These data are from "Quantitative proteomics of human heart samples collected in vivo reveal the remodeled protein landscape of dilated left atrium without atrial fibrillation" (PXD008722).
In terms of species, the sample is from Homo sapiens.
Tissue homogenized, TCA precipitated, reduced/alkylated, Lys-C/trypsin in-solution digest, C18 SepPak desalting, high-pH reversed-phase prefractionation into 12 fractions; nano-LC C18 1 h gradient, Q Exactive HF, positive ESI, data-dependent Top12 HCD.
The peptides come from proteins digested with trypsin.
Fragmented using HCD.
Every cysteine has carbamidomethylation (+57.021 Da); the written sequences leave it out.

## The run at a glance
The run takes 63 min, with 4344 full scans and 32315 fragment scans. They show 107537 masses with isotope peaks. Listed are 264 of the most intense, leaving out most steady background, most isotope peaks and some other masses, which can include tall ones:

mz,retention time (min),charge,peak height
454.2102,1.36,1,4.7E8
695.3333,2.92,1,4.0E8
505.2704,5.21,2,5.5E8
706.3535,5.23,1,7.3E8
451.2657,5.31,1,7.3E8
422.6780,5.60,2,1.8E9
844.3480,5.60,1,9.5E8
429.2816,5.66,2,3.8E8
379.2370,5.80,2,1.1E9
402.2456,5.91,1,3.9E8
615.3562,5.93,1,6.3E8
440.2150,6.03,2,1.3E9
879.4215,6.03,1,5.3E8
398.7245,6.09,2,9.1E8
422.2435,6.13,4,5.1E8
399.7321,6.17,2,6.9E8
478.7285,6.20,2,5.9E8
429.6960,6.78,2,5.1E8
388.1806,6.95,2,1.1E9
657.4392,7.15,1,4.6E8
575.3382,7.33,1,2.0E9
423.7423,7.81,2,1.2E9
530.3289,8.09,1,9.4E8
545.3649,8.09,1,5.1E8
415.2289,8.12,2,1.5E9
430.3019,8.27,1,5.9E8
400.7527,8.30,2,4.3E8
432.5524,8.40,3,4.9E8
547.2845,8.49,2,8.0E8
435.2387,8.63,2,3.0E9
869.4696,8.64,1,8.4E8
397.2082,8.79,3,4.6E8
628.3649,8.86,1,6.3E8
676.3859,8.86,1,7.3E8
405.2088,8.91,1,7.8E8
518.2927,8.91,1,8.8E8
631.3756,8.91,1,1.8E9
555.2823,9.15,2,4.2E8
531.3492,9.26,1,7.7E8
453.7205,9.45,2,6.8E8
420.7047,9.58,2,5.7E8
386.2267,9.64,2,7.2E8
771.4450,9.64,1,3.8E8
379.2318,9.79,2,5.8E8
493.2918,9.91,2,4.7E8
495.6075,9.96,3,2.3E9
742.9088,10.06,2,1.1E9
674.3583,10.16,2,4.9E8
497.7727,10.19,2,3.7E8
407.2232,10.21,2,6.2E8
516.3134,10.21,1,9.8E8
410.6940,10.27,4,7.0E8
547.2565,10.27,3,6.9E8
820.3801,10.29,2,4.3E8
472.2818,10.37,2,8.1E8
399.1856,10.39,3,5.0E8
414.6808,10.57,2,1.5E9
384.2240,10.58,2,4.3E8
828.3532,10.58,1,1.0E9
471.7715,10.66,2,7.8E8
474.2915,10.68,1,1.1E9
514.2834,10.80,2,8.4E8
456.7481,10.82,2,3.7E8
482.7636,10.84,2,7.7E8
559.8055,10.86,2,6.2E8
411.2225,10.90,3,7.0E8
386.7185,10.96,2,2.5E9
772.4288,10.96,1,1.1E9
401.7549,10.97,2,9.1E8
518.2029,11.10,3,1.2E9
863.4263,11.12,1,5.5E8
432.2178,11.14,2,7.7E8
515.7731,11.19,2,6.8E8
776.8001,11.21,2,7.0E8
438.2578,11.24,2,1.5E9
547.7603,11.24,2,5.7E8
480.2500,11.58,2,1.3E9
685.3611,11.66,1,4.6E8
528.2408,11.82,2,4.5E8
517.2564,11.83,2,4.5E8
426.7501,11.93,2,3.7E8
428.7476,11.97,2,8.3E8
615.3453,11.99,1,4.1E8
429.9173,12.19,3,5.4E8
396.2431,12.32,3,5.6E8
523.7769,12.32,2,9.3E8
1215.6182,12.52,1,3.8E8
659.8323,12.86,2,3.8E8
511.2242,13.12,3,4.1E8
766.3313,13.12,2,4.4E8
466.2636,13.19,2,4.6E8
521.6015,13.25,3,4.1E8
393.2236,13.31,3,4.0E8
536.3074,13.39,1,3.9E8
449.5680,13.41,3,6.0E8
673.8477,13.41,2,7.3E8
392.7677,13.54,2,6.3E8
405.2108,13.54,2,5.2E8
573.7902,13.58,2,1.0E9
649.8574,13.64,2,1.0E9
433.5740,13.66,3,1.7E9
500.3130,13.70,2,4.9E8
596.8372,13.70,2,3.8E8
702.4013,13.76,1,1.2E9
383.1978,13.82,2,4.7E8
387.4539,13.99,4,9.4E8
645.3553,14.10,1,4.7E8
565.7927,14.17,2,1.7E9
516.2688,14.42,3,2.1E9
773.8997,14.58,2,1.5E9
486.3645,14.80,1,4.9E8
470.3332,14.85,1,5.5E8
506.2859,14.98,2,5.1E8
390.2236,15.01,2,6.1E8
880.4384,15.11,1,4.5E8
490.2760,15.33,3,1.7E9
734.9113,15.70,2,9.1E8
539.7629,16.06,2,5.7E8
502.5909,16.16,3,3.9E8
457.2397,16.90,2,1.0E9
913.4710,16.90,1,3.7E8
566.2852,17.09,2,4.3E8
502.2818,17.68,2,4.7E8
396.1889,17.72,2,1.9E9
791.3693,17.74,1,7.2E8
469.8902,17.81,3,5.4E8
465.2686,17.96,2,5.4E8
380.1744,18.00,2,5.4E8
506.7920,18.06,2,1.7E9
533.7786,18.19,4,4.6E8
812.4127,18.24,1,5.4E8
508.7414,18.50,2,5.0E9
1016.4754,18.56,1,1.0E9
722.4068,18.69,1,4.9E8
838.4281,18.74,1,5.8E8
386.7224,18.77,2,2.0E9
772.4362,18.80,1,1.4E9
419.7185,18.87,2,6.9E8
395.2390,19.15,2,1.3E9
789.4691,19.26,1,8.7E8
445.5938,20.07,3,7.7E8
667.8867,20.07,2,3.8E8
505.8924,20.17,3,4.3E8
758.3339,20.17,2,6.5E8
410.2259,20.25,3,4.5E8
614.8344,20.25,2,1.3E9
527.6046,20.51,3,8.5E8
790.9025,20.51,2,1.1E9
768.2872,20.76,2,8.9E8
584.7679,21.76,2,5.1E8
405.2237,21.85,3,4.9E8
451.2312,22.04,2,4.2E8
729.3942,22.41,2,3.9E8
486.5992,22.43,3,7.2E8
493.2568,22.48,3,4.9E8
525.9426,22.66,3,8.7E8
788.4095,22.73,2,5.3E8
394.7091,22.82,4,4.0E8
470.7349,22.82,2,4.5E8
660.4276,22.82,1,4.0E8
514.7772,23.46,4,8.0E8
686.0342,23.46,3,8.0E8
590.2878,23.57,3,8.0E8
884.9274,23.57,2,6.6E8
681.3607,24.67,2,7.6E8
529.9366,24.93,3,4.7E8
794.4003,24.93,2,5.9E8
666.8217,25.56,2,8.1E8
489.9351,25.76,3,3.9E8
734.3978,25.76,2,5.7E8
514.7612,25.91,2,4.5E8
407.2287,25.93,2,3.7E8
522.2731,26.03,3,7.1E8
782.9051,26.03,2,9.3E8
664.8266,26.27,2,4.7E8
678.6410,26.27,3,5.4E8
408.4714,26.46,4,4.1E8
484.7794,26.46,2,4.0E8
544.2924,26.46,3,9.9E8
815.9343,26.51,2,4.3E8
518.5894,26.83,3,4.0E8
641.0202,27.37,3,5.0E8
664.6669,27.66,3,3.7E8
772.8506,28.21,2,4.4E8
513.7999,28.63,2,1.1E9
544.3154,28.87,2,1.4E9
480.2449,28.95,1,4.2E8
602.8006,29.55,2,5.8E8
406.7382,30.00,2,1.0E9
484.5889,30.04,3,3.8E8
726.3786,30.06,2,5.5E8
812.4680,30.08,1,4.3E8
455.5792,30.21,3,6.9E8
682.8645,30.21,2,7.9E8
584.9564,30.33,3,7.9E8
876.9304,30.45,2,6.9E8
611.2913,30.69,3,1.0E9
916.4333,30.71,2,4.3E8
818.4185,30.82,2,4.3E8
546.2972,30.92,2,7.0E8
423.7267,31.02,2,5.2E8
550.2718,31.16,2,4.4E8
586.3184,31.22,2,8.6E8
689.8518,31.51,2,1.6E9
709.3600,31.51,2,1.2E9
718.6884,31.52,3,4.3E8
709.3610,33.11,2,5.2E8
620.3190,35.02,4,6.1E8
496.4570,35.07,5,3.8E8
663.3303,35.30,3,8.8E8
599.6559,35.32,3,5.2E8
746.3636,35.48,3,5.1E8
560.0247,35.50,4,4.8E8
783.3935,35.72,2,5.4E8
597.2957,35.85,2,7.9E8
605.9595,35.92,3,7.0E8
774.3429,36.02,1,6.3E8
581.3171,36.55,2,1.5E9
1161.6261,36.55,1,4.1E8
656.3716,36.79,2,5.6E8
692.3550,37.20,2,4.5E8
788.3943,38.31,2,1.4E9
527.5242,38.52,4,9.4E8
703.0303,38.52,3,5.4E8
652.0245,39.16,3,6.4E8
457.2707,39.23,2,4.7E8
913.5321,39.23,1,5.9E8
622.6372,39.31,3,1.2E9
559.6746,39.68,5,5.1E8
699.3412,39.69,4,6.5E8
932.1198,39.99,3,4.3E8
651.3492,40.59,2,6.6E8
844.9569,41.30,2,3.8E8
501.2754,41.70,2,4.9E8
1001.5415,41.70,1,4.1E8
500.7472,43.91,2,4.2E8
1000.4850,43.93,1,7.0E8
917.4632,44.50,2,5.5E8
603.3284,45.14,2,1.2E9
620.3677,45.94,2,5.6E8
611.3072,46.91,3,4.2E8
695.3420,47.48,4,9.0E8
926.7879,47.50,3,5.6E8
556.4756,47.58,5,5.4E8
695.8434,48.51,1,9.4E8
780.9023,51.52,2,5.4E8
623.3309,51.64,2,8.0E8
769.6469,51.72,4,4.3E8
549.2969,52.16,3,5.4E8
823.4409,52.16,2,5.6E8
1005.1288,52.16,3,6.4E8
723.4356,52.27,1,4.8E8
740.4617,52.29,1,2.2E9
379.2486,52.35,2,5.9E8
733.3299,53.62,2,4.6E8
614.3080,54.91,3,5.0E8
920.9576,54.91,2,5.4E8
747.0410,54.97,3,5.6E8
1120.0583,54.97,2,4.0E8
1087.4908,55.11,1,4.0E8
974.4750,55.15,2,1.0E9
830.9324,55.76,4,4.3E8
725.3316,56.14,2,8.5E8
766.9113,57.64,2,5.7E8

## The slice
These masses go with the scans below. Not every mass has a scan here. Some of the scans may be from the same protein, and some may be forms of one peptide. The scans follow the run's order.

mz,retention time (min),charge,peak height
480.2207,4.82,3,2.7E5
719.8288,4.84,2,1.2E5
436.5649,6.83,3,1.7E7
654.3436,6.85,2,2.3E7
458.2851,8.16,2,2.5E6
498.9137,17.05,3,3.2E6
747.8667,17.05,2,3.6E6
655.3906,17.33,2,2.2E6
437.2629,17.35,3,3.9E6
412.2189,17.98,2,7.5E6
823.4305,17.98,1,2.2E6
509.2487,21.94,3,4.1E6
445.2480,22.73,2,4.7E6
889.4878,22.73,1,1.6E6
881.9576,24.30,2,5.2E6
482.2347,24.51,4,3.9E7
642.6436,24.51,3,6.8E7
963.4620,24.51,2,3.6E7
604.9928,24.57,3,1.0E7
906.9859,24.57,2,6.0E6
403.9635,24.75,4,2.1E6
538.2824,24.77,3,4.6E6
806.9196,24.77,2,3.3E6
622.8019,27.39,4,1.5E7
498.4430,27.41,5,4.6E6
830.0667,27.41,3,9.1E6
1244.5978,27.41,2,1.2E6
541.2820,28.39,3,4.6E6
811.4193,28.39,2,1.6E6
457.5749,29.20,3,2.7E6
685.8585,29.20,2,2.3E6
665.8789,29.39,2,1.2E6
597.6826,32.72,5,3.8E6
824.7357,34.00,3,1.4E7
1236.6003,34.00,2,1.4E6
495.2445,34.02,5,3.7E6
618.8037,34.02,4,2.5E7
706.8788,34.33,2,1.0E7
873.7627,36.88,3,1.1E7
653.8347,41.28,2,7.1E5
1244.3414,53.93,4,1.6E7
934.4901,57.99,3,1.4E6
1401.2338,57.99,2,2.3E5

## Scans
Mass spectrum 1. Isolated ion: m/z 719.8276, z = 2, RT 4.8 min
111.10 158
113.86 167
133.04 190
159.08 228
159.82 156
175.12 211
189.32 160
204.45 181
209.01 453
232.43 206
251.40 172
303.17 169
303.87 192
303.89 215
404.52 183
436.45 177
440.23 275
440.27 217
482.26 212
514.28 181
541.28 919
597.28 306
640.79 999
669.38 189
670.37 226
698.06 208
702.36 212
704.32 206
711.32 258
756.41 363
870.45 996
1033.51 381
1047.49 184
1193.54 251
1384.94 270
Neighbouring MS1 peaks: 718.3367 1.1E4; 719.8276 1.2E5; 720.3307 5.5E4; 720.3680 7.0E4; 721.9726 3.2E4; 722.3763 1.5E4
Annotated peaks:
y1 +R: 175.12
y2 +Q: 303.17
y3 +H: 440.23
y4 +T: 541.28
y5 +K: 669.38
y6 +S: 756.41
y7 +N: 870.45
y8 +Y: 1033.51
y9 +C: 1193.54
y9^2: 597.28
y10^2 +S: 640.79
b2 +SA: 159.08
precursor-17^2: 711.32
Imm-C(cam): 133.04
Likeliest peptide: SASCYNSKTHQR
P(correct): 99%
Other possibilities: nothing close
Source protein: Trimethyllysine dioxygenase, mitochondrial (TMLHE, Q9NVH6)

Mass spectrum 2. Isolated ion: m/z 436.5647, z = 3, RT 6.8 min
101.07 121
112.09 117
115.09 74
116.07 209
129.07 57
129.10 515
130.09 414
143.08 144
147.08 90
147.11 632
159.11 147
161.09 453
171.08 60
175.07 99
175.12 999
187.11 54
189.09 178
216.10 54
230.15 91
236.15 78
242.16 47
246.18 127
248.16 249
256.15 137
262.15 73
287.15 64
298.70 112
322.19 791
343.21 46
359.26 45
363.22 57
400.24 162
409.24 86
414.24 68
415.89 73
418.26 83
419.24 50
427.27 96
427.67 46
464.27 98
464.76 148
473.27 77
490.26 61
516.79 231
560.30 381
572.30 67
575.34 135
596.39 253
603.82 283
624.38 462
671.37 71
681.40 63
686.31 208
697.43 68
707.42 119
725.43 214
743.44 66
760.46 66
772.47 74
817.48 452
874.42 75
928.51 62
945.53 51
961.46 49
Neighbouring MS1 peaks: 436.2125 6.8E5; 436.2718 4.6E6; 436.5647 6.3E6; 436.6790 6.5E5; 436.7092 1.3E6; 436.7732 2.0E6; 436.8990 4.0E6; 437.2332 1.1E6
Annotated peaks:
y1 +K: 147.11
y2 +V: 246.18
y3 +L: 359.26
y5 +SE: 575.34
y7 +GK: 760.46
y8 +G: 817.48
y8^2: 409.24
y9 +Q: 945.53
y9^2: 473.27
y10^2 +S: 516.79
y11^2 +S: 560.30
y12^2 +S: 603.82
b2 +TS: 189.09
y1-18: 129.10
y1-17: 130.09
y9-17: 928.51
y9-18^2: 464.27
y9-17^2: 464.76
b2-18: 171.08
a2: 161.09
Imm-Q: 101.07
Likeliest peptide: TSSSQGGKSELVK
P(correct): 99%
Other possibilities: nothing close
Source protein: Succinate dehydrogenase assembly factor 4, mitochondrial (SDHAF4, Q5VUM1)

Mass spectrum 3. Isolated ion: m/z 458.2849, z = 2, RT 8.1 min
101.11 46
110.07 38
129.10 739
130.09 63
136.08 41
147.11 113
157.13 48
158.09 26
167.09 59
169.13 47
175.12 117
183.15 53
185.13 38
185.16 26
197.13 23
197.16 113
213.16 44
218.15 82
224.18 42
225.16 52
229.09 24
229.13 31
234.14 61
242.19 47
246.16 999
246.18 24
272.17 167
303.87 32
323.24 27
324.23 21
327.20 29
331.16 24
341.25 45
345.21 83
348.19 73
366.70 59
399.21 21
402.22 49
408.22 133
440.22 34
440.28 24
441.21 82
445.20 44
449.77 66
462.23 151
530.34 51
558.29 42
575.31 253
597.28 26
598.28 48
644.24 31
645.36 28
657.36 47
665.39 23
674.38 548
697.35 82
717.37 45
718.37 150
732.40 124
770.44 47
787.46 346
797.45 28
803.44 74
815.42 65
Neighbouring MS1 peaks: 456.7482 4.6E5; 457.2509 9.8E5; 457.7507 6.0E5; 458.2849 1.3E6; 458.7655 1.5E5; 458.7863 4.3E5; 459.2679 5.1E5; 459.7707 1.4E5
Annotated peaks:
y1 +K: 147.11
y2 +S: 234.14
y3 +N: 348.19
y4 +N: 462.23
y5 +L: 575.31
y6 +V: 674.38
y7 +L: 787.46
b2 +KL: 242.19
b3 +V: 341.25
y1-18: 129.10
y1-17: 130.09
y3-17: 331.16
y4-17: 445.20
y5-17: 558.29
y6-17: 657.36
y7-17: 770.44
b2-18: 224.18
b2-17: 225.16
b3-18: 323.24
b3-17: 324.23
b6-17: 665.39
a1: 101.11
precursor-17^2: 449.77
internal VLN: 327.20
internal LVLN: 440.28
Likeliest peptide: KLVLNNSK
P(correct): 99%
Other possibilities: nothing close
Source protein: Tubulin-specific chaperone cofactor E-like protein (TBCEL, Q5QJ74)

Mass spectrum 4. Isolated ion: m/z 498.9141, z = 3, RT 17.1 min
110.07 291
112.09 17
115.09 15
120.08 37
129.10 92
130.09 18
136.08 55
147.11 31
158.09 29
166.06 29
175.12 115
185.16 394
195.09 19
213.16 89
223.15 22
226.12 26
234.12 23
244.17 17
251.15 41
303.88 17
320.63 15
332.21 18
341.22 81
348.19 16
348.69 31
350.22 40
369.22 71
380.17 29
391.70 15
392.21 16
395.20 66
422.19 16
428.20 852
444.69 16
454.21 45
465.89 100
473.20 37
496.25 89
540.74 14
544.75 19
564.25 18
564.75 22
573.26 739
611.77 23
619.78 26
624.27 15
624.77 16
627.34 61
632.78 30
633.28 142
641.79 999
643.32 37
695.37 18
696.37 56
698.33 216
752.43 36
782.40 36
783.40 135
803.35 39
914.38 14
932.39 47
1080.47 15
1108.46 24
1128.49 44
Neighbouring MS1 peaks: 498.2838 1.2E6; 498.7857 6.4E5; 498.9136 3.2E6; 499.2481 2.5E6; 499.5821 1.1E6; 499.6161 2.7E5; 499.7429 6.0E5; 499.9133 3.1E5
Annotated peaks:
y1 +R: 175.12
y3 +GY: 395.20
y4 +T: 496.25
y5 +F: 643.32
y6 +C: 803.35
y7 +E: 932.39
y8^2 +R: 544.75
y9^2 +G: 573.26
y10^2 +H: 641.79
y10^3: 428.20
y11^2 +L: 698.33
y11^3: 465.89
b2 +VL: 213.16
b3 +H: 350.22
y1-17: 158.09
y7-18: 914.38
y9-17: 1128.49
y9-18^2: 564.25
y10-18^2: 632.78
y10-17^2: 633.28
b3-18: 332.21
a2: 185.16
internal HG: 195.09
internal LH-28: 223.15
internal LH: 251.15
Imm-H: 110.07
Imm-R-17: 112.09
Imm-F: 120.08
Imm-Y: 136.08
y9-18^2 13C: 564.75
Likeliest peptide: VLHGRECFTGYR
P(correct): 99%
Other possibilities: nothing close
Source protein: Trimethyllysine dioxygenase, mitochondrial (TMLHE, Q9NVH6)

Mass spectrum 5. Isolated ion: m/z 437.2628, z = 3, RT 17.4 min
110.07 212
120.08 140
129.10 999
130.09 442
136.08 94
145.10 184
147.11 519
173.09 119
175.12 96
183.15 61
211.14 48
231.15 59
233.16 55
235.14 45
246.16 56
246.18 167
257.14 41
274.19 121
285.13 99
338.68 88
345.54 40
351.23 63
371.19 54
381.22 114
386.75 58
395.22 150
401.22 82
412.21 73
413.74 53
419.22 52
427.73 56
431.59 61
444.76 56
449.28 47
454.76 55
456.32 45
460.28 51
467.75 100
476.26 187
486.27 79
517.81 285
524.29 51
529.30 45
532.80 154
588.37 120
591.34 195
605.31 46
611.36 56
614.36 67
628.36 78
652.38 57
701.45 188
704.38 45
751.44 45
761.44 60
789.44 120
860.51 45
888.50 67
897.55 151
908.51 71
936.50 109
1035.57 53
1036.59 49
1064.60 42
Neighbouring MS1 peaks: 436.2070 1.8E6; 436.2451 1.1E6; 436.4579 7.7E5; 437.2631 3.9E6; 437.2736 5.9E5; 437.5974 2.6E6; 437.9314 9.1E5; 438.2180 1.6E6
Annotated peaks:
y1 +K: 147.11
y2 +V: 246.18
y4 +PI: 456.32
y8: 897.55
y8^2: 449.28
y9^2 +H: 517.81
y9^3: 345.54
y10^2 +F: 591.34
b6^2: 371.19
b7^2 +I: 427.73
b8^2 +P: 476.26
b9 +I: 1064.60
b9^2: 532.80
y1-18: 129.10
y1-17: 130.09
b3-18: 395.22
b7-17^2: 419.22
b8-17^2: 467.75
b9-17^2: 524.29
precursor-17^3: 431.59
internal IP-28: 183.15
internal IP: 211.14
internal FH-28: 257.14
internal FH: 285.13
Imm-H: 110.07
Imm-F: 120.08
Likeliest peptide: KFHGDRIPIVK
P(correct): 99%
Other possibilities: nothing close
Source protein: Beta-1,3-glucosyltransferase (B3GLCT, Q6Y288)

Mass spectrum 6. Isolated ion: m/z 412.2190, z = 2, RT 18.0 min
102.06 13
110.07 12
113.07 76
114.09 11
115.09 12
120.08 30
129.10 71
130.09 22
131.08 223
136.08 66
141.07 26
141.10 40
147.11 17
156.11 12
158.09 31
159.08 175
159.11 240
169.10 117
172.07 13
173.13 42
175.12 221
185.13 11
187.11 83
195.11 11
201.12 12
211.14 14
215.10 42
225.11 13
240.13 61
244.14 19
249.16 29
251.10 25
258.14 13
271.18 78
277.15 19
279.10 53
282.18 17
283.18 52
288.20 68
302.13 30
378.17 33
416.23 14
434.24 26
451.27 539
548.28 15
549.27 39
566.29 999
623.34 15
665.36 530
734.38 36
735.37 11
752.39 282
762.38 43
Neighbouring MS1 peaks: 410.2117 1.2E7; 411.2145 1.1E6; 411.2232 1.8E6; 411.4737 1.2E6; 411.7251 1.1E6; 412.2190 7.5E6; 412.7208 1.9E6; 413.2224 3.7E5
Annotated peaks:
y1 +R: 175.12
y2 +I: 288.20
y3 +Y: 451.27
y4 +D: 566.29
y5 +V: 665.36
y6 +S: 752.39
b2 +AS: 159.08
b3 +V: 258.14
y1-17: 158.09
y2-17: 271.18
y3-17: 434.24
y4-18: 548.28
y4-17: 549.27
y6-18: 734.38
b2-18: 141.07
b3-18: 240.13
a2: 131.08
internal SV-28: 159.11
internal SV-18: 169.10
internal SV: 187.11
internal VD: 215.10
internal YI-28: 249.16
internal DY-28: 251.10
internal YI: 277.15
internal DY: 279.10
internal SVD: 302.13
internal VDY: 378.17
Imm-Y: 136.08
Likeliest peptide: ASVDYIR
P(correct): 99%
Other possibilities: nothing close
Source protein: Transcription factor E3 (TFE3, P19532) (or a close relative)

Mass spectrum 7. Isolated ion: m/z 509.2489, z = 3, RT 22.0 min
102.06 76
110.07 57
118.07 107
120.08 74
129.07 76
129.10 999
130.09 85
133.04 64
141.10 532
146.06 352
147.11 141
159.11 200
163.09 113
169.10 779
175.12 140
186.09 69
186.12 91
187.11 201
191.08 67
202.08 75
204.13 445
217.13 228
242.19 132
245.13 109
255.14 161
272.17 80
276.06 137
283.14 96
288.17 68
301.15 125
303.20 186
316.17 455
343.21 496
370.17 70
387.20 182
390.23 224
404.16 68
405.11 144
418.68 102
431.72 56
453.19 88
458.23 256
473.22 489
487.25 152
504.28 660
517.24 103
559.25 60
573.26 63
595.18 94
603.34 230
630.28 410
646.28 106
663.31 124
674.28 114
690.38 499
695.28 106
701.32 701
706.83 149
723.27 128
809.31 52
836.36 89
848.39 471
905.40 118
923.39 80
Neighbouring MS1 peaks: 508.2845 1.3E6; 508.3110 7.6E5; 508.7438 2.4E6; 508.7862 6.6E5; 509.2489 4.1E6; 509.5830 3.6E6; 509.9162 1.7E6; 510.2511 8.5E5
Annotated peaks: no assignments
Likeliest peptide: unassigned

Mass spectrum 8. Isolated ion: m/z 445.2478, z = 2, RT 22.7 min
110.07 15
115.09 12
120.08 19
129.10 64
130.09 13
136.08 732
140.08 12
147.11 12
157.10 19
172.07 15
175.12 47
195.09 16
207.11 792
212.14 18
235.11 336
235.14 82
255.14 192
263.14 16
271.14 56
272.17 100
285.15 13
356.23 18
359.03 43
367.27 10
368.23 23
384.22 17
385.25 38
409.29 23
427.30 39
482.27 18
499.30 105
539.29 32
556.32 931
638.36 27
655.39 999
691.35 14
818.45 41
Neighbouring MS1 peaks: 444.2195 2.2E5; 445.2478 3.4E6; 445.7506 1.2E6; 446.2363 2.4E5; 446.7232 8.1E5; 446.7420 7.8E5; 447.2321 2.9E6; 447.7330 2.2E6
Annotated peaks:
y1 +R: 175.12
y2 +P: 272.17
y3 +L: 385.25
y4 +N: 499.30
y5 +G: 556.32
y6 +V: 655.39
y7 +Y: 818.45
b2 +AY: 235.11
y2-17: 255.14
y3-17: 368.23
y4-17: 482.27
y5-17: 539.29
y6-17: 638.36
a2: 207.11
internal VG-28: 129.10
internal VG: 157.10
internal GN: 172.07
internal YV-28: 235.14
internal YV: 263.14
internal VGN: 271.14
internal GNL: 285.15
internal VGNL: 384.22
Imm-Y: 136.08
Likeliest peptide: AYVGNLPR
P(correct): 99%
Other possibilities: nothing close
Source protein: Ubiquitin carboxyl-terminal hydrolase 13 (USP13, Q92995)

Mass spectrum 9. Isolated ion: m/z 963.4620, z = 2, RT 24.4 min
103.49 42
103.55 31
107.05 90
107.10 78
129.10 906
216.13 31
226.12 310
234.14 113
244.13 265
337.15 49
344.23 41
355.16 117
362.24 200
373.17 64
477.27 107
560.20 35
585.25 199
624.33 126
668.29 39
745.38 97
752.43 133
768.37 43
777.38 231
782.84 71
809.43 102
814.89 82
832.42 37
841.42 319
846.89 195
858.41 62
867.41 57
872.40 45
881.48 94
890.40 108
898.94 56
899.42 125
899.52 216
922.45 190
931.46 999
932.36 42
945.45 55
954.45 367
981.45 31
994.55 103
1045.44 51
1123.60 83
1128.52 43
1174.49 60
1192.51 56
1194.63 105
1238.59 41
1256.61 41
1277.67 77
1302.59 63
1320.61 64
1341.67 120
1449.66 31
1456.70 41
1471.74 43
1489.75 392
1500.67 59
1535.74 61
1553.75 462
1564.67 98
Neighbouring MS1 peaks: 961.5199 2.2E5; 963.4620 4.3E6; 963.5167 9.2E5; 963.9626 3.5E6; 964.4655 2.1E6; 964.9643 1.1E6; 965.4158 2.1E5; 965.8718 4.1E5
Annotated peaks:
y2 +SK: 234.14
y3 +K: 362.24
y4 +D: 477.27
y5 +F: 624.33
y6 +K: 752.43
y7 +E: 881.48
y8 +I: 994.55
y9 +E: 1123.60
y10 +A: 1194.63
y11 +M(ox): 1341.67
y12 +D: 1456.70
y13 +P: 1553.75
y13^2: 777.38
y14^2 +K: 841.42
y15^2 +D: 898.94
b3 +(ac)-SDK: 373.17
b5 +PD: 585.25
b8 +M(ox)AE: 932.36
b9 +I: 1045.44
b10 +E: 1174.49
b11 +K: 1302.59
b12 +F: 1449.66
b13 +D: 1564.67
b13^2: 782.84
b14^2 +K: 846.89
b15^2 +S: 890.40
y1-18: 129.10
y2-18: 216.13
y3-18: 344.23
y11-64: 1277.67
y13-64: 1489.75
y13-18: 1535.74
y13-64^2: 745.38
y13-18^2: 768.37
y14-64^2: 809.43
y14-18^2: 832.42
b3-18: 355.16
b6-64: 668.29
b9-64: 981.45
b11-64: 1238.59
b13-64: 1500.67
precursor-64^2: 931.46
precursor-18^2: 954.45
internal DK: 244.13
internal PDM(ox)AE: 560.20
Likeliest peptide: (ac)-SDKPDM(ox)AEIEKFDKSK
P(correct): 99%
Other possibilities: nothing close
Source protein: Thymosin beta-4 (TMSB4X, P62328)

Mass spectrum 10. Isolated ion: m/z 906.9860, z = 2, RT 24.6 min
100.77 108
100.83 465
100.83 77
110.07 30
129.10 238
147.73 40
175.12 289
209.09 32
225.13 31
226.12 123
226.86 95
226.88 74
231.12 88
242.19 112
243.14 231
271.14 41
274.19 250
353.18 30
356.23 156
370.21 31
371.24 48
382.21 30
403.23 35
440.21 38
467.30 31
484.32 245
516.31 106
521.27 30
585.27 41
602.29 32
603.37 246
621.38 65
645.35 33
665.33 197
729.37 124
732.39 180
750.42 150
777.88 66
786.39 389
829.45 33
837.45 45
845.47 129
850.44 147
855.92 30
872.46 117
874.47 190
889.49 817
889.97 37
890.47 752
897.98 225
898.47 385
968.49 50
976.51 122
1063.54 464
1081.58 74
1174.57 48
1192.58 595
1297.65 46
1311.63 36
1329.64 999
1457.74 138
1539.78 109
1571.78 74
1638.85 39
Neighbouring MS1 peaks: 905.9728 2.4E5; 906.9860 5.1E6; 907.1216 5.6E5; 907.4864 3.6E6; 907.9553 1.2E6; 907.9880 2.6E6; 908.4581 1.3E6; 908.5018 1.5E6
Annotated peaks:
y1 +R: 175.12
y2 +V: 274.19
y3 +E: 403.23
y4 +L: 516.31
y5 +E: 645.35
y6 +S: 732.39
y7 +I: 845.47
y8 +M: 976.51
y9 +S: 1063.54
y10 +E: 1192.58
y11 +H: 1329.64
y11^2: 665.33
y12 +K: 1457.74
y12^2: 729.37
y13 +N: 1571.78
y13^2: 786.39
y14^2 +K: 850.44
b2 +LK: 242.19
b3 +N: 356.23
b4 +K: 484.32
b5 +H: 621.38
b6 +E: 750.42
b7 +S: 837.45
b8 +M: 968.49
b9 +I: 1081.58
b11 +SE: 1297.65
b13 +LE: 1539.78
b14 +V: 1638.85
y10-18: 1174.57
y11-18: 1311.63
y13-17^2: 777.88
b4-17: 467.30
b5-18: 603.37
precursor-18^2: 897.98
precursor-17^2: 898.47
internal KN: 243.14
internal KNK: 371.24
Imm-H: 110.07
Likeliest peptide: LKNKHESMISELEVR
P(correct): 99%
Other possibilities: nothing close
Source protein: Myosin-11 (MYH11, P35749)

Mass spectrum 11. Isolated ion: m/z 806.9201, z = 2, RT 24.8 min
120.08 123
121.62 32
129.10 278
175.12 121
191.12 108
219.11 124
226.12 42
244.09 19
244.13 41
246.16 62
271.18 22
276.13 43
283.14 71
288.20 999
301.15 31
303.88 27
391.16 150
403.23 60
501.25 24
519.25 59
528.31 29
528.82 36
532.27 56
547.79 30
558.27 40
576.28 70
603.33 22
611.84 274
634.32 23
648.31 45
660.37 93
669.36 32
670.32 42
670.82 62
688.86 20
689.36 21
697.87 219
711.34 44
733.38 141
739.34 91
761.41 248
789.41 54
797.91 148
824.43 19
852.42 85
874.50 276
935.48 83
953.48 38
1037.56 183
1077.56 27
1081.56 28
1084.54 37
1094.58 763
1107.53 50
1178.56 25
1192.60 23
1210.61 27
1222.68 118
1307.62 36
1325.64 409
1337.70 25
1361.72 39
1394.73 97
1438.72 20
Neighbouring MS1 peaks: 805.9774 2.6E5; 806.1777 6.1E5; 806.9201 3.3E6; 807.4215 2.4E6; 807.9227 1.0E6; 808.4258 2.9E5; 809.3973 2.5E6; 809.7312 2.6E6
Annotated peaks:
y1 +R: 175.12
y2 +L: 288.20
y3 +D: 403.23
y4 +E: 532.27
y5 +K: 660.37
y6 +T: 761.41
y7 +L: 874.50
y8 +Y: 1037.56
y9 +G: 1094.58
y9^2: 547.79
y10 +K: 1222.68
y10^2: 611.84
y11 +D: 1337.70
y11^2: 669.36
y12 +G: 1394.73
y12^2: 697.87
y13^2 +A: 733.38
b2 +FA: 219.11
b3 +G: 276.13
b4 +D: 391.16
b5 +K: 519.25
b6 +G: 576.28
b7 +Y: 739.34
b8 +L: 852.42
b9 +T: 953.48
b10 +K: 1081.56
b11 +E: 1210.61
b12 +D: 1325.64
b13 +L: 1438.72
y2-17: 271.18
y9-17: 1077.56
y10-17^2: 603.33
y12-18^2: 688.86
y12-17^2: 689.36
b5-18: 501.25
b6-18: 558.27
b11-18: 1192.60
b12-18: 1307.62
b13-17^2: 711.34
a2: 191.12
a8: 824.43
precursor-18^2: 797.91
internal AGD: 244.09
internal DK: 244.13
internal GDK: 301.15
Imm-F: 120.08
Likeliest peptide: FAGDKGYLTKEDLR
P(correct): 99%
Other possibilities: nothing close
Source protein: Protein S100-A10 (S100A10, P60903)

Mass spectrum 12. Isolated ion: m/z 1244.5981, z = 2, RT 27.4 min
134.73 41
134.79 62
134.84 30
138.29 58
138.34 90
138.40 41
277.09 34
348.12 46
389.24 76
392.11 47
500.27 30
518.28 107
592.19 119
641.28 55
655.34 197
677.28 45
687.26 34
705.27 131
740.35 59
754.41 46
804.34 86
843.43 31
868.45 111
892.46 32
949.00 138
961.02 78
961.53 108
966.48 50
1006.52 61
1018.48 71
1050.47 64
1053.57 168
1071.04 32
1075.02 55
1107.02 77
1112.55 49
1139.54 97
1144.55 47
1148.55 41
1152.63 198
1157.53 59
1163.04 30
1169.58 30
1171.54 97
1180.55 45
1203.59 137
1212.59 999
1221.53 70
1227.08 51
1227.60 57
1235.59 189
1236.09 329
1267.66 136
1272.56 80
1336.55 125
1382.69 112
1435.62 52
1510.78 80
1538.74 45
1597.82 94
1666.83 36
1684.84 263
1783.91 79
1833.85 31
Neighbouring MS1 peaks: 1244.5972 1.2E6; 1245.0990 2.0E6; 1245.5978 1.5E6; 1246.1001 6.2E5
Annotated peaks:
y3 +LEK: 389.24
y4 +E: 518.28
y5 +H: 655.34
y6 +V: 754.41
y7 +N: 868.45
y9 +GK: 1053.57
y10 +V: 1152.63
y11 +D: 1267.66
y12 +D: 1382.69
y13 +K: 1510.78
y14 +S: 1597.82
y15 +S: 1684.84
y16 +V: 1783.91
y16^2: 892.46
y17^2 +L: 949.00
y18^2 +D: 1006.52
y19^2 +E: 1071.04
y20^2 +M(ox): 1144.55
b3 +AEM(ox): 348.12
b5 +ED: 592.19
b6 +L: 705.27
b7 +V: 804.34
b11: 1221.53
b12 +D: 1336.55
b13 +V: 1435.62
b17: 1833.85
b19^2 +HE: 1050.47
b20^2 +L: 1107.02
b21^2 +E: 1171.54
y4-18: 500.27
y15-18: 1666.83
y20-64^2: 1112.55
b6-64: 641.28
b6-18: 687.26
b7-64: 740.35
b11-64: 1157.53
b12-64: 1272.56
b21-17^2: 1163.04
a6: 677.28
precursor-64^2: 1212.59
precursor-18^2: 1235.59
precursor-17^2: 1236.09
internal EM(ox): 277.09
internal M(ox)ED: 392.11
Likeliest peptide: AEM(ox)EDLVSSKDDVGKNVHELEK
P(correct): 99%
Other possibilities: nothing close
Source protein: Myosin-11 (MYH11, P35749)

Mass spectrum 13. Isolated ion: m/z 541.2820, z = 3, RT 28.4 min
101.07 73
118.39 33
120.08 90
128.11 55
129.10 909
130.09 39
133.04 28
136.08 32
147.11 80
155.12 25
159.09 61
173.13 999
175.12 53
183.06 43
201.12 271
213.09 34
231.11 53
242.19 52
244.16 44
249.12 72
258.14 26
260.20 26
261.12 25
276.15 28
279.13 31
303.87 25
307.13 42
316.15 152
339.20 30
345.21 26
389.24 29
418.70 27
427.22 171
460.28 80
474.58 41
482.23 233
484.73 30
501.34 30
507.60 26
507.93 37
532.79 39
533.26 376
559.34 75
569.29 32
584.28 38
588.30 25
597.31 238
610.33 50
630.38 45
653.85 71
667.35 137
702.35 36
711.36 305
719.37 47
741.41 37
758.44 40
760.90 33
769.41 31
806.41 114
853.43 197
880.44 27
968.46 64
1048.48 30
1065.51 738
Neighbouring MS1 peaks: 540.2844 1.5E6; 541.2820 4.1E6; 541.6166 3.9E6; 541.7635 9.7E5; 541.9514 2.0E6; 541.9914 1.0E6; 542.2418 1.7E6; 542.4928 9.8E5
Annotated peaks:
y1 +R: 175.12
y4 +GYS: 482.23
y5 +K: 610.33
y6 +G: 667.35
y7 +W: 853.43
y7^2: 427.22
y8 +D: 968.46
y8^2: 484.73
y9 +P: 1065.51
y9^2: 533.26
y10^2 +K: 597.31
y11^2 +L: 653.85
y12^2 +D: 711.36
y12^3: 474.58
y13^2 +V: 760.90
y13^3: 507.60
b2 +TV: 201.12
b3 +D: 316.15
b7: 769.41
y7-17^2: 418.70
y9-17: 1048.48
y10-18^2: 588.30
y12-18^2: 702.35
a2: 173.13
a7: 741.41
internal PD: 213.09
internal LK: 242.19
Imm-Y: 136.08
Imm-W: 159.09
y13^3 13C: 507.93
Likeliest peptide: TVDLKPDWGKGYSR
P(correct): 99%
Other possibilities: nothing close
Source protein: Stress-induced-phosphoprotein 1 (STIP1, P31948)

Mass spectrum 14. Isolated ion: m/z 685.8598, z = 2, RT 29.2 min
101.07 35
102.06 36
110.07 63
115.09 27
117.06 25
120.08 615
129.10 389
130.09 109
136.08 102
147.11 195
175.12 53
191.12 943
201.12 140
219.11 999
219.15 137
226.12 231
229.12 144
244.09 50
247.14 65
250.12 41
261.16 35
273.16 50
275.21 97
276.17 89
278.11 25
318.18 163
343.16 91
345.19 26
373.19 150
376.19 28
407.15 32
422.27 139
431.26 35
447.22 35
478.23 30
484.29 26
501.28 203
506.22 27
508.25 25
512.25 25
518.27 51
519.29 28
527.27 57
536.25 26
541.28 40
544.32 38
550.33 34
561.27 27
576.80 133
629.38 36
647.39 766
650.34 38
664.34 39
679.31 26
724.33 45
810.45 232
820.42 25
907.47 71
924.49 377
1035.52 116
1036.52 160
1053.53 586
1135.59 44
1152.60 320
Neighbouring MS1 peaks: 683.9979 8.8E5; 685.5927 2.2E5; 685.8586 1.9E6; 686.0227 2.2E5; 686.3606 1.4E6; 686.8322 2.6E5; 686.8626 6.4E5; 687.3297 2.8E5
Annotated peaks:
y1 +K: 147.11
y2 +K: 275.21
y3 +F: 422.27
y4 +Q: 550.33
y5 +P: 647.39
y6 +Y: 810.45
y7 +N: 924.49
y8 +E: 1053.53
y8^2: 527.27
y9 +V: 1152.60
y9^2: 576.80
y10^2 +F: 650.34
b2 +AF: 219.11
b3 +V: 318.18
b4 +E: 447.22
b5 +N: 561.27
b6 +Y: 724.33
y1-18: 129.10
y1-17: 130.09
y7-17: 907.47
y8-18: 1035.52
y8-17: 1036.52
y8-18^2: 518.27
y9-17: 1135.59
a2: 191.12
internal VE-28: 201.12
internal FV-28: 219.15
internal PQ: 226.12
internal VE: 229.12
internal EN: 244.09
internal FV: 247.14
internal NY-28: 250.12
internal FK: 276.17
internal NY: 278.11
internal VEN: 343.16
internal PQF: 373.19
internal FVE: 376.19
internal ENY: 407.15
internal PQFK: 501.28
internal VENY: 506.22
internal YPQF: 536.25
Imm-Q: 101.07
Imm-E: 102.06
Imm-F: 120.08
Imm-Y: 136.08
Likeliest peptide: AFVENYPQFKK
P(correct): 99%
Other possibilities: nothing close
Source protein: Vacuolar protein sorting-associated protein 45 (VPS45, Q9NRW7)

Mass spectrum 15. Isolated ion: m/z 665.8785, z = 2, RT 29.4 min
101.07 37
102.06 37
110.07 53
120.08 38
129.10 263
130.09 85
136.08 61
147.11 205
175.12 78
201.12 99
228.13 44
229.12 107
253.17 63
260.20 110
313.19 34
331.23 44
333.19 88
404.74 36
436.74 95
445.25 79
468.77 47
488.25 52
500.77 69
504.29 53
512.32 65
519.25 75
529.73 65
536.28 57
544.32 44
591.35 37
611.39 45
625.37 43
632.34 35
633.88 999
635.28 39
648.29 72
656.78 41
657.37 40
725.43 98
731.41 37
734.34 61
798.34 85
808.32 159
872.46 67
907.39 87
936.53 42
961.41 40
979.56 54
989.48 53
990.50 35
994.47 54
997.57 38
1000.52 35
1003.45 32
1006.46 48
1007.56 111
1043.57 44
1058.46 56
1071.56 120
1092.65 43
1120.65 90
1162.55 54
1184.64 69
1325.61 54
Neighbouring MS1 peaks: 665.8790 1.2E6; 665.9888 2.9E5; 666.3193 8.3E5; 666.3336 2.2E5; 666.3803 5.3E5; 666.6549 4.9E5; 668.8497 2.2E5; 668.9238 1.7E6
Annotated peaks:
y1 +K: 147.11
y2 +L: 260.20
y3 +A: 331.23
b4: 512.32
b5 +V: 611.39
b6 +N: 725.43
b7 +M(ox): 872.46
b7^2: 436.74
b8 +Q: 1000.52
b8^2: 500.77
b9 +A: 1071.56
b9^2: 536.28
b10 +L: 1184.64
y1-18: 129.10
y1-17: 130.09
y9-64: 997.57
b2-17: 253.17
b8-64: 936.53
b9-64: 1007.56
b10-64: 1120.65
a9: 1043.57
precursor-64^2: 633.88
precursor-17^2: 657.37
internal QAL: 313.19
Imm-Q: 101.07
Imm-E: 102.06
Likeliest peptide: LRLEVNM(ox)QALK
P(correct): 99%
Other possibilities: nothing close
Source protein: Myosin-11 (MYH11, P35749)
Likely also present: VEEPSKYGVVVCEADTGR (3+, m/z 665.65): y1 175.12, b2 229.12, y3 333.19, y5 519.25, y6 648.29, y7 808.32, y8 907.39, y9 1006.46, y11 1162.55, y12 1325.61

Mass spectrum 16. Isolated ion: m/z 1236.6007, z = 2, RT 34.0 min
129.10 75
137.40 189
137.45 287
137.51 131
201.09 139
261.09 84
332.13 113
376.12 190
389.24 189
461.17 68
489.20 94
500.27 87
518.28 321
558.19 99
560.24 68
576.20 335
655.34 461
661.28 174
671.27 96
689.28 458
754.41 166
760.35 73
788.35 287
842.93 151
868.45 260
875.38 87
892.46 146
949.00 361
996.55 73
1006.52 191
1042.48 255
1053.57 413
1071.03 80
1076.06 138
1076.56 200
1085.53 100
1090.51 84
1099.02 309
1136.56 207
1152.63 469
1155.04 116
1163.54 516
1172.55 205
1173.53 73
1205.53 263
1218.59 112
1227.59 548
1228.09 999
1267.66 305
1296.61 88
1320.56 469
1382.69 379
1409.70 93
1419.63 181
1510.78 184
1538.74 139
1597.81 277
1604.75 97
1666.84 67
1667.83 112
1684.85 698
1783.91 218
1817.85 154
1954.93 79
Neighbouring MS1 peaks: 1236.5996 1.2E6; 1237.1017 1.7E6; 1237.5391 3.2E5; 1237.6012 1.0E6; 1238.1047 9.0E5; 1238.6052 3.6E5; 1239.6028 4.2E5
Against scan 12, this peptide measures about 15.99 Da lighter. The peaks in common include that scan's y13, y14, y15, y16, y16^2, y17^2, y18^2 and y19^2. Moved by the same mass: scan 12's b3 to 332.13, b5 to 576.20, b6 to 689.28, b7 to 788.35, b11 to 1205.53.
Annotated peaks:
y3 +LEK: 389.24
y4 +E: 518.28
y5 +H: 655.34
y6 +V: 754.41
y7 +N: 868.45
y8 +K: 996.55
y9 +G: 1053.57
y10 +V: 1152.63
y11 +D: 1267.66
y12 +D: 1382.69
y13 +K: 1510.78
y14 +S: 1597.81
y15 +S: 1684.85
y15^2: 842.93
y16 +V: 1783.91
y16^2: 892.46
y17^2 +L: 949.00
y18^2 +D: 1006.52
y19^2 +E: 1071.03
y20^2 +M: 1136.56
b2 +AE: 201.09
b3 +M: 332.13
b4 +E: 461.17
b5 +D: 576.20
b6 +L: 689.28
b7 +V: 788.35
b8 +S: 875.38
b10 +SK: 1090.51
b11 +D: 1205.53
b12 +D: 1320.56
b13 +V: 1419.63
b15 +GK: 1604.75
b17 +NV: 1817.85
b18 +H: 1954.93
b19^2 +E: 1042.48
b20^2 +L: 1099.02
b21^2 +E: 1163.54
y1-18: 129.10
y4-18: 500.27
y15-18: 1666.84
y15-17: 1667.83
b5-18: 558.19
b6-18: 671.27
b21-17^2: 1155.04
a6: 661.28
a7: 760.35
precursor-18^2: 1227.59
precursor-17^2: 1228.09
internal EM: 261.09
internal MED: 376.12
internal MEDL: 489.20
Likeliest peptide: AEMEDLVSSKDDVGKNVHELEK
P(correct): 99%
Other possibilities: nothing close
Source protein: Myosin-11 (MYH11, P35749)

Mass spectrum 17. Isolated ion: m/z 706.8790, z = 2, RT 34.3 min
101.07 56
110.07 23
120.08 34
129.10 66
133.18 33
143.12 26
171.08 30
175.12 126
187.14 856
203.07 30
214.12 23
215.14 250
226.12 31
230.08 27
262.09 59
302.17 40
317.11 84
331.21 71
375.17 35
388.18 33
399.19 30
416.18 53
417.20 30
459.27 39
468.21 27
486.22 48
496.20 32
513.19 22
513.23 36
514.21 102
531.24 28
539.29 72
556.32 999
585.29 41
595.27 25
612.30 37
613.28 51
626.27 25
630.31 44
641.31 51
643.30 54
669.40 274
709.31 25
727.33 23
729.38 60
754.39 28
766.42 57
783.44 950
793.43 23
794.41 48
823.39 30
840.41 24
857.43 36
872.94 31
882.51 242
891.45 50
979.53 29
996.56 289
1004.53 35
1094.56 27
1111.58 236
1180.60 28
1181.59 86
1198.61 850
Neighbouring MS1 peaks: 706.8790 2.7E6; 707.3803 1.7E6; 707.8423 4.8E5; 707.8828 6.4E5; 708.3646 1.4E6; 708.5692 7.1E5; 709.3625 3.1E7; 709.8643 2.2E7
Annotated peaks:
y1 +R: 175.12
y3 +GV: 331.21
y4 +Q: 459.27
y5 +P: 556.32
y6 +L: 669.40
y7 +N: 783.44
y8 +V: 882.51
y9 +N: 996.56
y10 +D: 1111.58
y11 +S: 1198.61
b2 +TL: 215.14
b3 +S: 302.17
b4 +D: 417.20
b5 +N: 531.24
b6 +V: 630.31
b8 +NL: 857.43
y5-17: 539.29
y7-17: 766.42
y9-17: 979.53
y10-17: 1094.56
y11-18: 1180.60
y11-17: 1181.59
b4-18: 399.19
b5-18: 513.23
b5-17: 514.21
b6-18: 612.30
b6-17: 613.28
b7-17: 727.33
b8-17: 840.41
a2: 187.14
internal SD: 203.07
internal NV: 214.12
internal PQ: 226.12
internal DN: 230.08
internal SDN: 317.11
internal SDNV: 416.18
Imm-Q: 101.07
Likeliest peptide: TLSDNVNLPQGVR
P(correct): 99%
Other possibilities: nothing close
Source protein: Serine/threonine-protein kinase DCLK1 (DCLK1, O15075)

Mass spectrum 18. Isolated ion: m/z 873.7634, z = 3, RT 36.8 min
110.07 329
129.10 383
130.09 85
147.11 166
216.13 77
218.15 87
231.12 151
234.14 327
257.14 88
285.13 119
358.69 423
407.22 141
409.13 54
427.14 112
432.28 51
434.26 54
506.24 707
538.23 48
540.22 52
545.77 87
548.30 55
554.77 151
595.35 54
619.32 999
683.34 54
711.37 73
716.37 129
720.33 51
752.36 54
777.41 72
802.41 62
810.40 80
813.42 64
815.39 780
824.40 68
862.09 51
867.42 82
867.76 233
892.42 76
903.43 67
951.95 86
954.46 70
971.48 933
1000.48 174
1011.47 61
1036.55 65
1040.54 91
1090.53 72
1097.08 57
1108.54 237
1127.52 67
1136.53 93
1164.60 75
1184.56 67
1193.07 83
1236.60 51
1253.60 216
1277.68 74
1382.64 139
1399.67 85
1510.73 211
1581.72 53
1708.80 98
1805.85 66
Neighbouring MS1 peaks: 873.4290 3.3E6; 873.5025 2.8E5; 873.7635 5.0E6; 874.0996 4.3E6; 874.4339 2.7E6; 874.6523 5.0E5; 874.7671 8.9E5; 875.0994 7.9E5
Annotated peaks:
y1 +K: 147.11
y2 +S: 234.14
y4 +SI: 434.26
y5 +N: 548.30
y6 +Y: 711.37
y8 +PY: 971.48
y9 +H: 1108.54
y9^2: 554.77
y11^2 +EK: 683.34
y14 +PMD: 1708.80
y15 +P: 1805.85
y15^2: 903.43
y16^2 +P: 951.95
y17^2 +P: 1000.48
b4: 506.24
b5 +I: 619.32
b6 +P: 716.37
b6^2: 358.69
b7 +P: 813.42
b7^2: 407.22
b11: 1253.60
b12 +E: 1382.64
b13 +K: 1510.73
b14^2 +H: 824.40
b16^2 +PY: 954.46
b19^2 +YNS: 1136.53
b20^2 +I: 1193.07
y1-18: 129.10
y1-17: 130.09
y2-18: 216.13
y9-18: 1090.53
y9-18^2: 545.77
b14-18^2: 815.39
b19-18^2: 1127.52
b20-17^2: 1184.56
precursor-18^3: 867.42
precursor-17^3: 867.76
internal PYYN: 538.23
Imm-H: 110.07
Likeliest peptide: RSFDIPPPPMDEKHPYYNSISK selected as M+1
P(correct): 90%
Other possibilities: nothing close
Source protein: Phosphoglycerate mutase 2 (PGAM2, P15259)

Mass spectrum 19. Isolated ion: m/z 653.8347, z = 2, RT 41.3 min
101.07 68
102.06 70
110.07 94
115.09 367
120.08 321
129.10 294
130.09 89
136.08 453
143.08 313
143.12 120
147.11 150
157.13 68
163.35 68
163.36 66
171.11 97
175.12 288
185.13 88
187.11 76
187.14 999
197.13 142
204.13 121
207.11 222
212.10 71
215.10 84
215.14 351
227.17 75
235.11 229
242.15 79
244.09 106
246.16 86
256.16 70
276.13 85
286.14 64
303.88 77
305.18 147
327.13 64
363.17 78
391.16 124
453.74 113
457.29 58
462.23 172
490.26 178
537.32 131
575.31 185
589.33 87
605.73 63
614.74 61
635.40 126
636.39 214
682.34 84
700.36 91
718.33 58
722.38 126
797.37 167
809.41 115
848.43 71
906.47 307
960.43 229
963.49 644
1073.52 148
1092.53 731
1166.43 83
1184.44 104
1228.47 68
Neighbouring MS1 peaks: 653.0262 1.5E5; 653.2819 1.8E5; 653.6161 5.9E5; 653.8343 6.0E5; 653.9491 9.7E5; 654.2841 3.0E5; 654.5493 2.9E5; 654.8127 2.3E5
Annotated peaks:
y1 +R: 175.12
y2 +A: 246.16
y4 +SE: 462.23
y5 +L: 575.31
y6 +F: 722.38
y7 +S: 809.41
y8 +P: 906.47
y8^2: 453.74
y9 +G: 963.49
y10 +E: 1092.53
b2 +TL: 215.14
b2-18: 197.13
a2: 187.14
Imm-E: 102.06
Imm-F: 120.08
Likeliest peptide: TLEGPSFLSEAR
P(correct): 99%
Other possibilities: nothing close
Source protein: Inactive N-acetylated-alpha-linked acidic dipeptidase-like protein 2 (NAALADL2, Q58DX5)
Likely also present: YALYDASFETK (2+, m/z 654.31): y1 147.11, b2 235.11, y6 682.34, y7 797.37, y8 960.43, y9 1073.52

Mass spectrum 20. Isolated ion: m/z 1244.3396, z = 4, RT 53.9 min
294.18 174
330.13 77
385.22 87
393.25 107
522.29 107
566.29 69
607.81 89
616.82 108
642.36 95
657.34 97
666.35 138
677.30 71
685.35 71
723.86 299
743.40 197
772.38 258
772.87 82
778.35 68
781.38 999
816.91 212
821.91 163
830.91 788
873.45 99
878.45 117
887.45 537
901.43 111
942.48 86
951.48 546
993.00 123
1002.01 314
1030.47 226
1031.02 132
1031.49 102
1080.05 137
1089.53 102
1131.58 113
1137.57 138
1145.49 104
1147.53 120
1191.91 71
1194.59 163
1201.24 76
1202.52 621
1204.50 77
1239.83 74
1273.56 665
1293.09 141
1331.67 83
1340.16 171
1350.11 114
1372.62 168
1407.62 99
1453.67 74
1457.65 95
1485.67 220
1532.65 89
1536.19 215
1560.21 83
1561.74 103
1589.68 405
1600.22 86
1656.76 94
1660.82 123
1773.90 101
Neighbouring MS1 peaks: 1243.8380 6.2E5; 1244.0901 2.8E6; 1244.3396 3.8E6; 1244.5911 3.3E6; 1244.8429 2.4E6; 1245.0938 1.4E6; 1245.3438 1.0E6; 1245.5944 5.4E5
Annotated peaks: no assignments
Likeliest peptide: none found

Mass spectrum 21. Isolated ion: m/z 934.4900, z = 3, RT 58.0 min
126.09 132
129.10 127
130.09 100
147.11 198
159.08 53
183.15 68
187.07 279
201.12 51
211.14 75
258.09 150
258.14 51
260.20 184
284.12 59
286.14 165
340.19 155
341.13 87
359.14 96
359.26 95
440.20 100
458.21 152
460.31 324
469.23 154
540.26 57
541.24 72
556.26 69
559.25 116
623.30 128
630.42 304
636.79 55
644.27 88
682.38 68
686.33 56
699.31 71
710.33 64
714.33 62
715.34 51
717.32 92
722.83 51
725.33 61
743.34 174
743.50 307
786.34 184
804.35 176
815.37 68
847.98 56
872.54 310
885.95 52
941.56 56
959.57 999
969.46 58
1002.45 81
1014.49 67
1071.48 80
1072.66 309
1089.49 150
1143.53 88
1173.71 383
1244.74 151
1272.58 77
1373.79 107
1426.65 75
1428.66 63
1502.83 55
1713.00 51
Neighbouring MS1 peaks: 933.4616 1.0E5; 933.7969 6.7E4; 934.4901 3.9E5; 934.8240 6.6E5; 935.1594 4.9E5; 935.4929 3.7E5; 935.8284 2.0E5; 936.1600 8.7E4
Annotated peaks:
y1 +K: 147.11
y2 +L: 260.20
y3 +V: 359.26
y4 +T: 460.31
y5 +K(ac): 630.42
y6 +L: 743.50
y7 +E: 872.54
y8 +S: 959.57
y9 +L: 1072.66
y10 +T: 1173.71
y11 +A: 1244.74
y12 +E: 1373.79
y13 +E: 1502.83
b2 +GE: 187.07
b3 +V: 286.14
b6 +PCT: 644.27
b7 +V: 743.34
b10 +TSA: 1002.45
b11 +S: 1089.49
b14 +PLE: 1428.66
y1-18: 129.10
y1-17: 130.09
y8-18: 941.56
y15-18^2: 847.98
b7-18: 725.33
b11-18: 1071.48
a2: 159.08
a3: 258.14
a7: 715.34
internal PL-28: 183.15
internal TV: 201.12
internal PL: 211.14
internal PC: 258.09
internal PLE: 340.19
internal PCT-18: 341.13
internal PCT: 359.14
internal VPCT: 458.21
internal PLEE: 469.23
internal PLEEA: 540.26
internal PCTVT: 559.25
Imm-K(ac)-17: 126.09
Likeliest peptide: GEVPCTVTSASPLEEATLSELK(ac)TVLK
P(correct): 90%
Other possibilities: nothing close
Source protein: ATP synthase peripheral stalk subunit OSCP, mitochondrial (ATP5PO, P48047)

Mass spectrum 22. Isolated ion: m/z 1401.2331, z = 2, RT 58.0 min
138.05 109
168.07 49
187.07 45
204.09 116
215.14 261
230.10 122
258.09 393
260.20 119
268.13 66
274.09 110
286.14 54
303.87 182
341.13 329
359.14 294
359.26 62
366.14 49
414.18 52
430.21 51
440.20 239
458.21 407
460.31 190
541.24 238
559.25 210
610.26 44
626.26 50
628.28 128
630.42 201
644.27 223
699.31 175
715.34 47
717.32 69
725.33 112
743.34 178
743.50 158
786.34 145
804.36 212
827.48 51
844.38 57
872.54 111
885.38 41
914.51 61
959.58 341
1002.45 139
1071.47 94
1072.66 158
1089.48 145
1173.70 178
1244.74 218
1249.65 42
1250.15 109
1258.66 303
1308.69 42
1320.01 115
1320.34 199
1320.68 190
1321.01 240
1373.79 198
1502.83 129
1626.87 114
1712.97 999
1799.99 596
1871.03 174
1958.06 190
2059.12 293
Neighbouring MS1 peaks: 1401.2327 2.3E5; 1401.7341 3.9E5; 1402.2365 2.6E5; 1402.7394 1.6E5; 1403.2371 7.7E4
Same neutral mass as scan 21, at another charge and at about the same time. Recurring here: that scan's y6, y7, y8, y9, y10, y11, y12 and y13.
Annotated peaks:
y2 +LK: 260.20
y3 +V: 359.26
y4 +T: 460.31
y5 +K(ac): 630.42
y6 +L: 743.50
y7 +E: 872.54
y8 +S: 959.58
y9 +L: 1072.66
y10 +T: 1173.70
y11 +A: 1244.74
y12 +E: 1373.79
y13 +E: 1502.83
y15 +PL: 1712.97
y16 +S: 1799.99
y17 +A: 1871.03
y18 +S: 1958.06
y19 +T: 2059.12
y23^2: 1258.66
b2 +GE: 187.07
b3 +V: 286.14
b6 +PCT: 644.27
b7 +V: 743.34
b8 +T: 844.38
b10 +SA: 1002.45
b11 +S: 1089.48
y23-18^2: 1249.65
y23-17^2: 1250.15
b3-18: 268.13
b6-18: 626.26
b7-18: 725.33
b11-18: 1071.47
a7: 715.34
internal TL: 215.14
internal PC-28: 230.10
internal PC: 258.09
internal PCT-18: 341.13
internal PCT: 359.14
internal VPCT: 458.21
internal PCTVT: 559.25
Likeliest peptide: GEVPCTVTSASPLEEATLSELK(ac)TVLK
P(correct): 90%
Other possibilities: nothing close
Source protein: ATP synthase peripheral stalk subunit OSCP, mitochondrial (ATP5PO, P48047)

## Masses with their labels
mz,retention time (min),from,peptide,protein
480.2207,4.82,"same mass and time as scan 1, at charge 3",SASCYNSKTHQR,TMLHE
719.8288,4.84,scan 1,SASCYNSKTHQR,TMLHE
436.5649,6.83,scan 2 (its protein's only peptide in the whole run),TSSSQGGKSELVK,SDHAF4 (rests on one peptide)
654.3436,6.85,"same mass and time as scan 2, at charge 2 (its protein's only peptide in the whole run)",TSSSQGGKSELVK,SDHAF4 (rests on one peptide)
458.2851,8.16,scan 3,KLVLNNSK,TBCEL
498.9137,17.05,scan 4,VLHGRECFTGYR,TMLHE
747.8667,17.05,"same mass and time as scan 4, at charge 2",VLHGRECFTGYR,TMLHE
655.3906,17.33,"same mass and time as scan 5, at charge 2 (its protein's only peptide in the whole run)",KFHGDRIPIVK,B3GLCT (rests on one peptide)
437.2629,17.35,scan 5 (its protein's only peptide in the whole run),KFHGDRIPIVK,B3GLCT (rests on one peptide)
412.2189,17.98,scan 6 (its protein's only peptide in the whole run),ASVDYIR,TFE3 (or a close relative) (rests on one peptide)
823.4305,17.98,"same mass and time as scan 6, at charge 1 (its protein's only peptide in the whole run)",ASVDYIR,TFE3 (or a close relative) (rests on one peptide)
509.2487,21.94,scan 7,unknown,-
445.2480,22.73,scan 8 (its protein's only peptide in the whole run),AYVGNLPR,USP13 (rests on one peptide)
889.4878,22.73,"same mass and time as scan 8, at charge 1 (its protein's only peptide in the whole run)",AYVGNLPR,USP13 (rests on one peptide)
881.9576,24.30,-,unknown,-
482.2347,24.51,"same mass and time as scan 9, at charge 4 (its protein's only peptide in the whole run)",(ac)-SDKPDM(ox)AEIEKFDKSK,TMSB4X (rests on one peptide)
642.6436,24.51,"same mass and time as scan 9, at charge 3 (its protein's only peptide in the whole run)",(ac)-SDKPDM(ox)AEIEKFDKSK,TMSB4X (rests on one peptide)
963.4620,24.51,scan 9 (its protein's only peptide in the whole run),(ac)-SDKPDM(ox)AEIEKFDKSK,TMSB4X (rests on one peptide)
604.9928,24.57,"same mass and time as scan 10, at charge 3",LKNKHESMISELEVR,MYH11
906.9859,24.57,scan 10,LKNKHESMISELEVR,MYH11
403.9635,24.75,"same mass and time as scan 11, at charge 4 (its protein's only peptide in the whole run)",FAGDKGYLTKEDLR,S100A10 (rests on one peptide)
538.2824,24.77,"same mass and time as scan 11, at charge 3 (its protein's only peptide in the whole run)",FAGDKGYLTKEDLR,S100A10 (rests on one peptide)
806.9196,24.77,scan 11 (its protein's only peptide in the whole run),FAGDKGYLTKEDLR,S100A10 (rests on one peptide)
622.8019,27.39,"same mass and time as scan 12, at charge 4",AEM(ox)EDLVSSKDDVGKNVHELEK,MYH11
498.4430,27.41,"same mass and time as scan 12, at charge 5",AEM(ox)EDLVSSKDDVGKNVHELEK,MYH11
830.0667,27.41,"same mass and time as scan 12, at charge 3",AEM(ox)EDLVSSKDDVGKNVHELEK,MYH11
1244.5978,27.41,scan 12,AEM(ox)EDLVSSKDDVGKNVHELEK,MYH11
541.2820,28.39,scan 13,TVDLKPDWGKGYSR,STIP1
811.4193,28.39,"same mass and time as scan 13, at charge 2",TVDLKPDWGKGYSR,STIP1
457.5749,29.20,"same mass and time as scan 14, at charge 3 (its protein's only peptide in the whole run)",AFVENYPQFKK,VPS45 (rests on one peptide)
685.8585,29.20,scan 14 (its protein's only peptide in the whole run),AFVENYPQFKK,VPS45 (rests on one peptide)
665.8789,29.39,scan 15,LRLEVNM(ox)QALK,MYH11
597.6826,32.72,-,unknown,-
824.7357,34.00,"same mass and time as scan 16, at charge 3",AEMEDLVSSKDDVGKNVHELEK,MYH11
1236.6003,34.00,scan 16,AEMEDLVSSKDDVGKNVHELEK,MYH11
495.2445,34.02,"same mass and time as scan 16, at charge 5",AEMEDLVSSKDDVGKNVHELEK,MYH11
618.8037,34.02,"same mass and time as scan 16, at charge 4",AEMEDLVSSKDDVGKNVHELEK,MYH11
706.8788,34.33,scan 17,TLSDNVNLPQGVR,DCLK1
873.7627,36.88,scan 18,RSFDIPPPPMDEKHPYYNSISK selected as M+1,PGAM2
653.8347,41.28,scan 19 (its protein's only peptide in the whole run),TLEGPSFLSEAR,NAALADL2 (rests on one peptide)
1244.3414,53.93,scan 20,unknown,-
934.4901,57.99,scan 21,GEVPCTVTSASPLEEATLSELK(ac)TVLK,ATP5PO
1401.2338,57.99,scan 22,GEVPCTVTSASPLEEATLSELK(ac)TVLK,ATP5PO

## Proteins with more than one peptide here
- Scans 1 and 4: 2 peptides of Trimethyllysine dioxygenase, mitochondrial (TMLHE, Q9NVH6). These scans cover residues 82-93 and 387-398 of its 421 residues.
- Scans 10, 12, 15 and 16: 3 peptides of Myosin-11 (MYH11, P35749). These scans cover residues 1028-1042, 1511-1532 and 1563-1573 of its 1972 residues.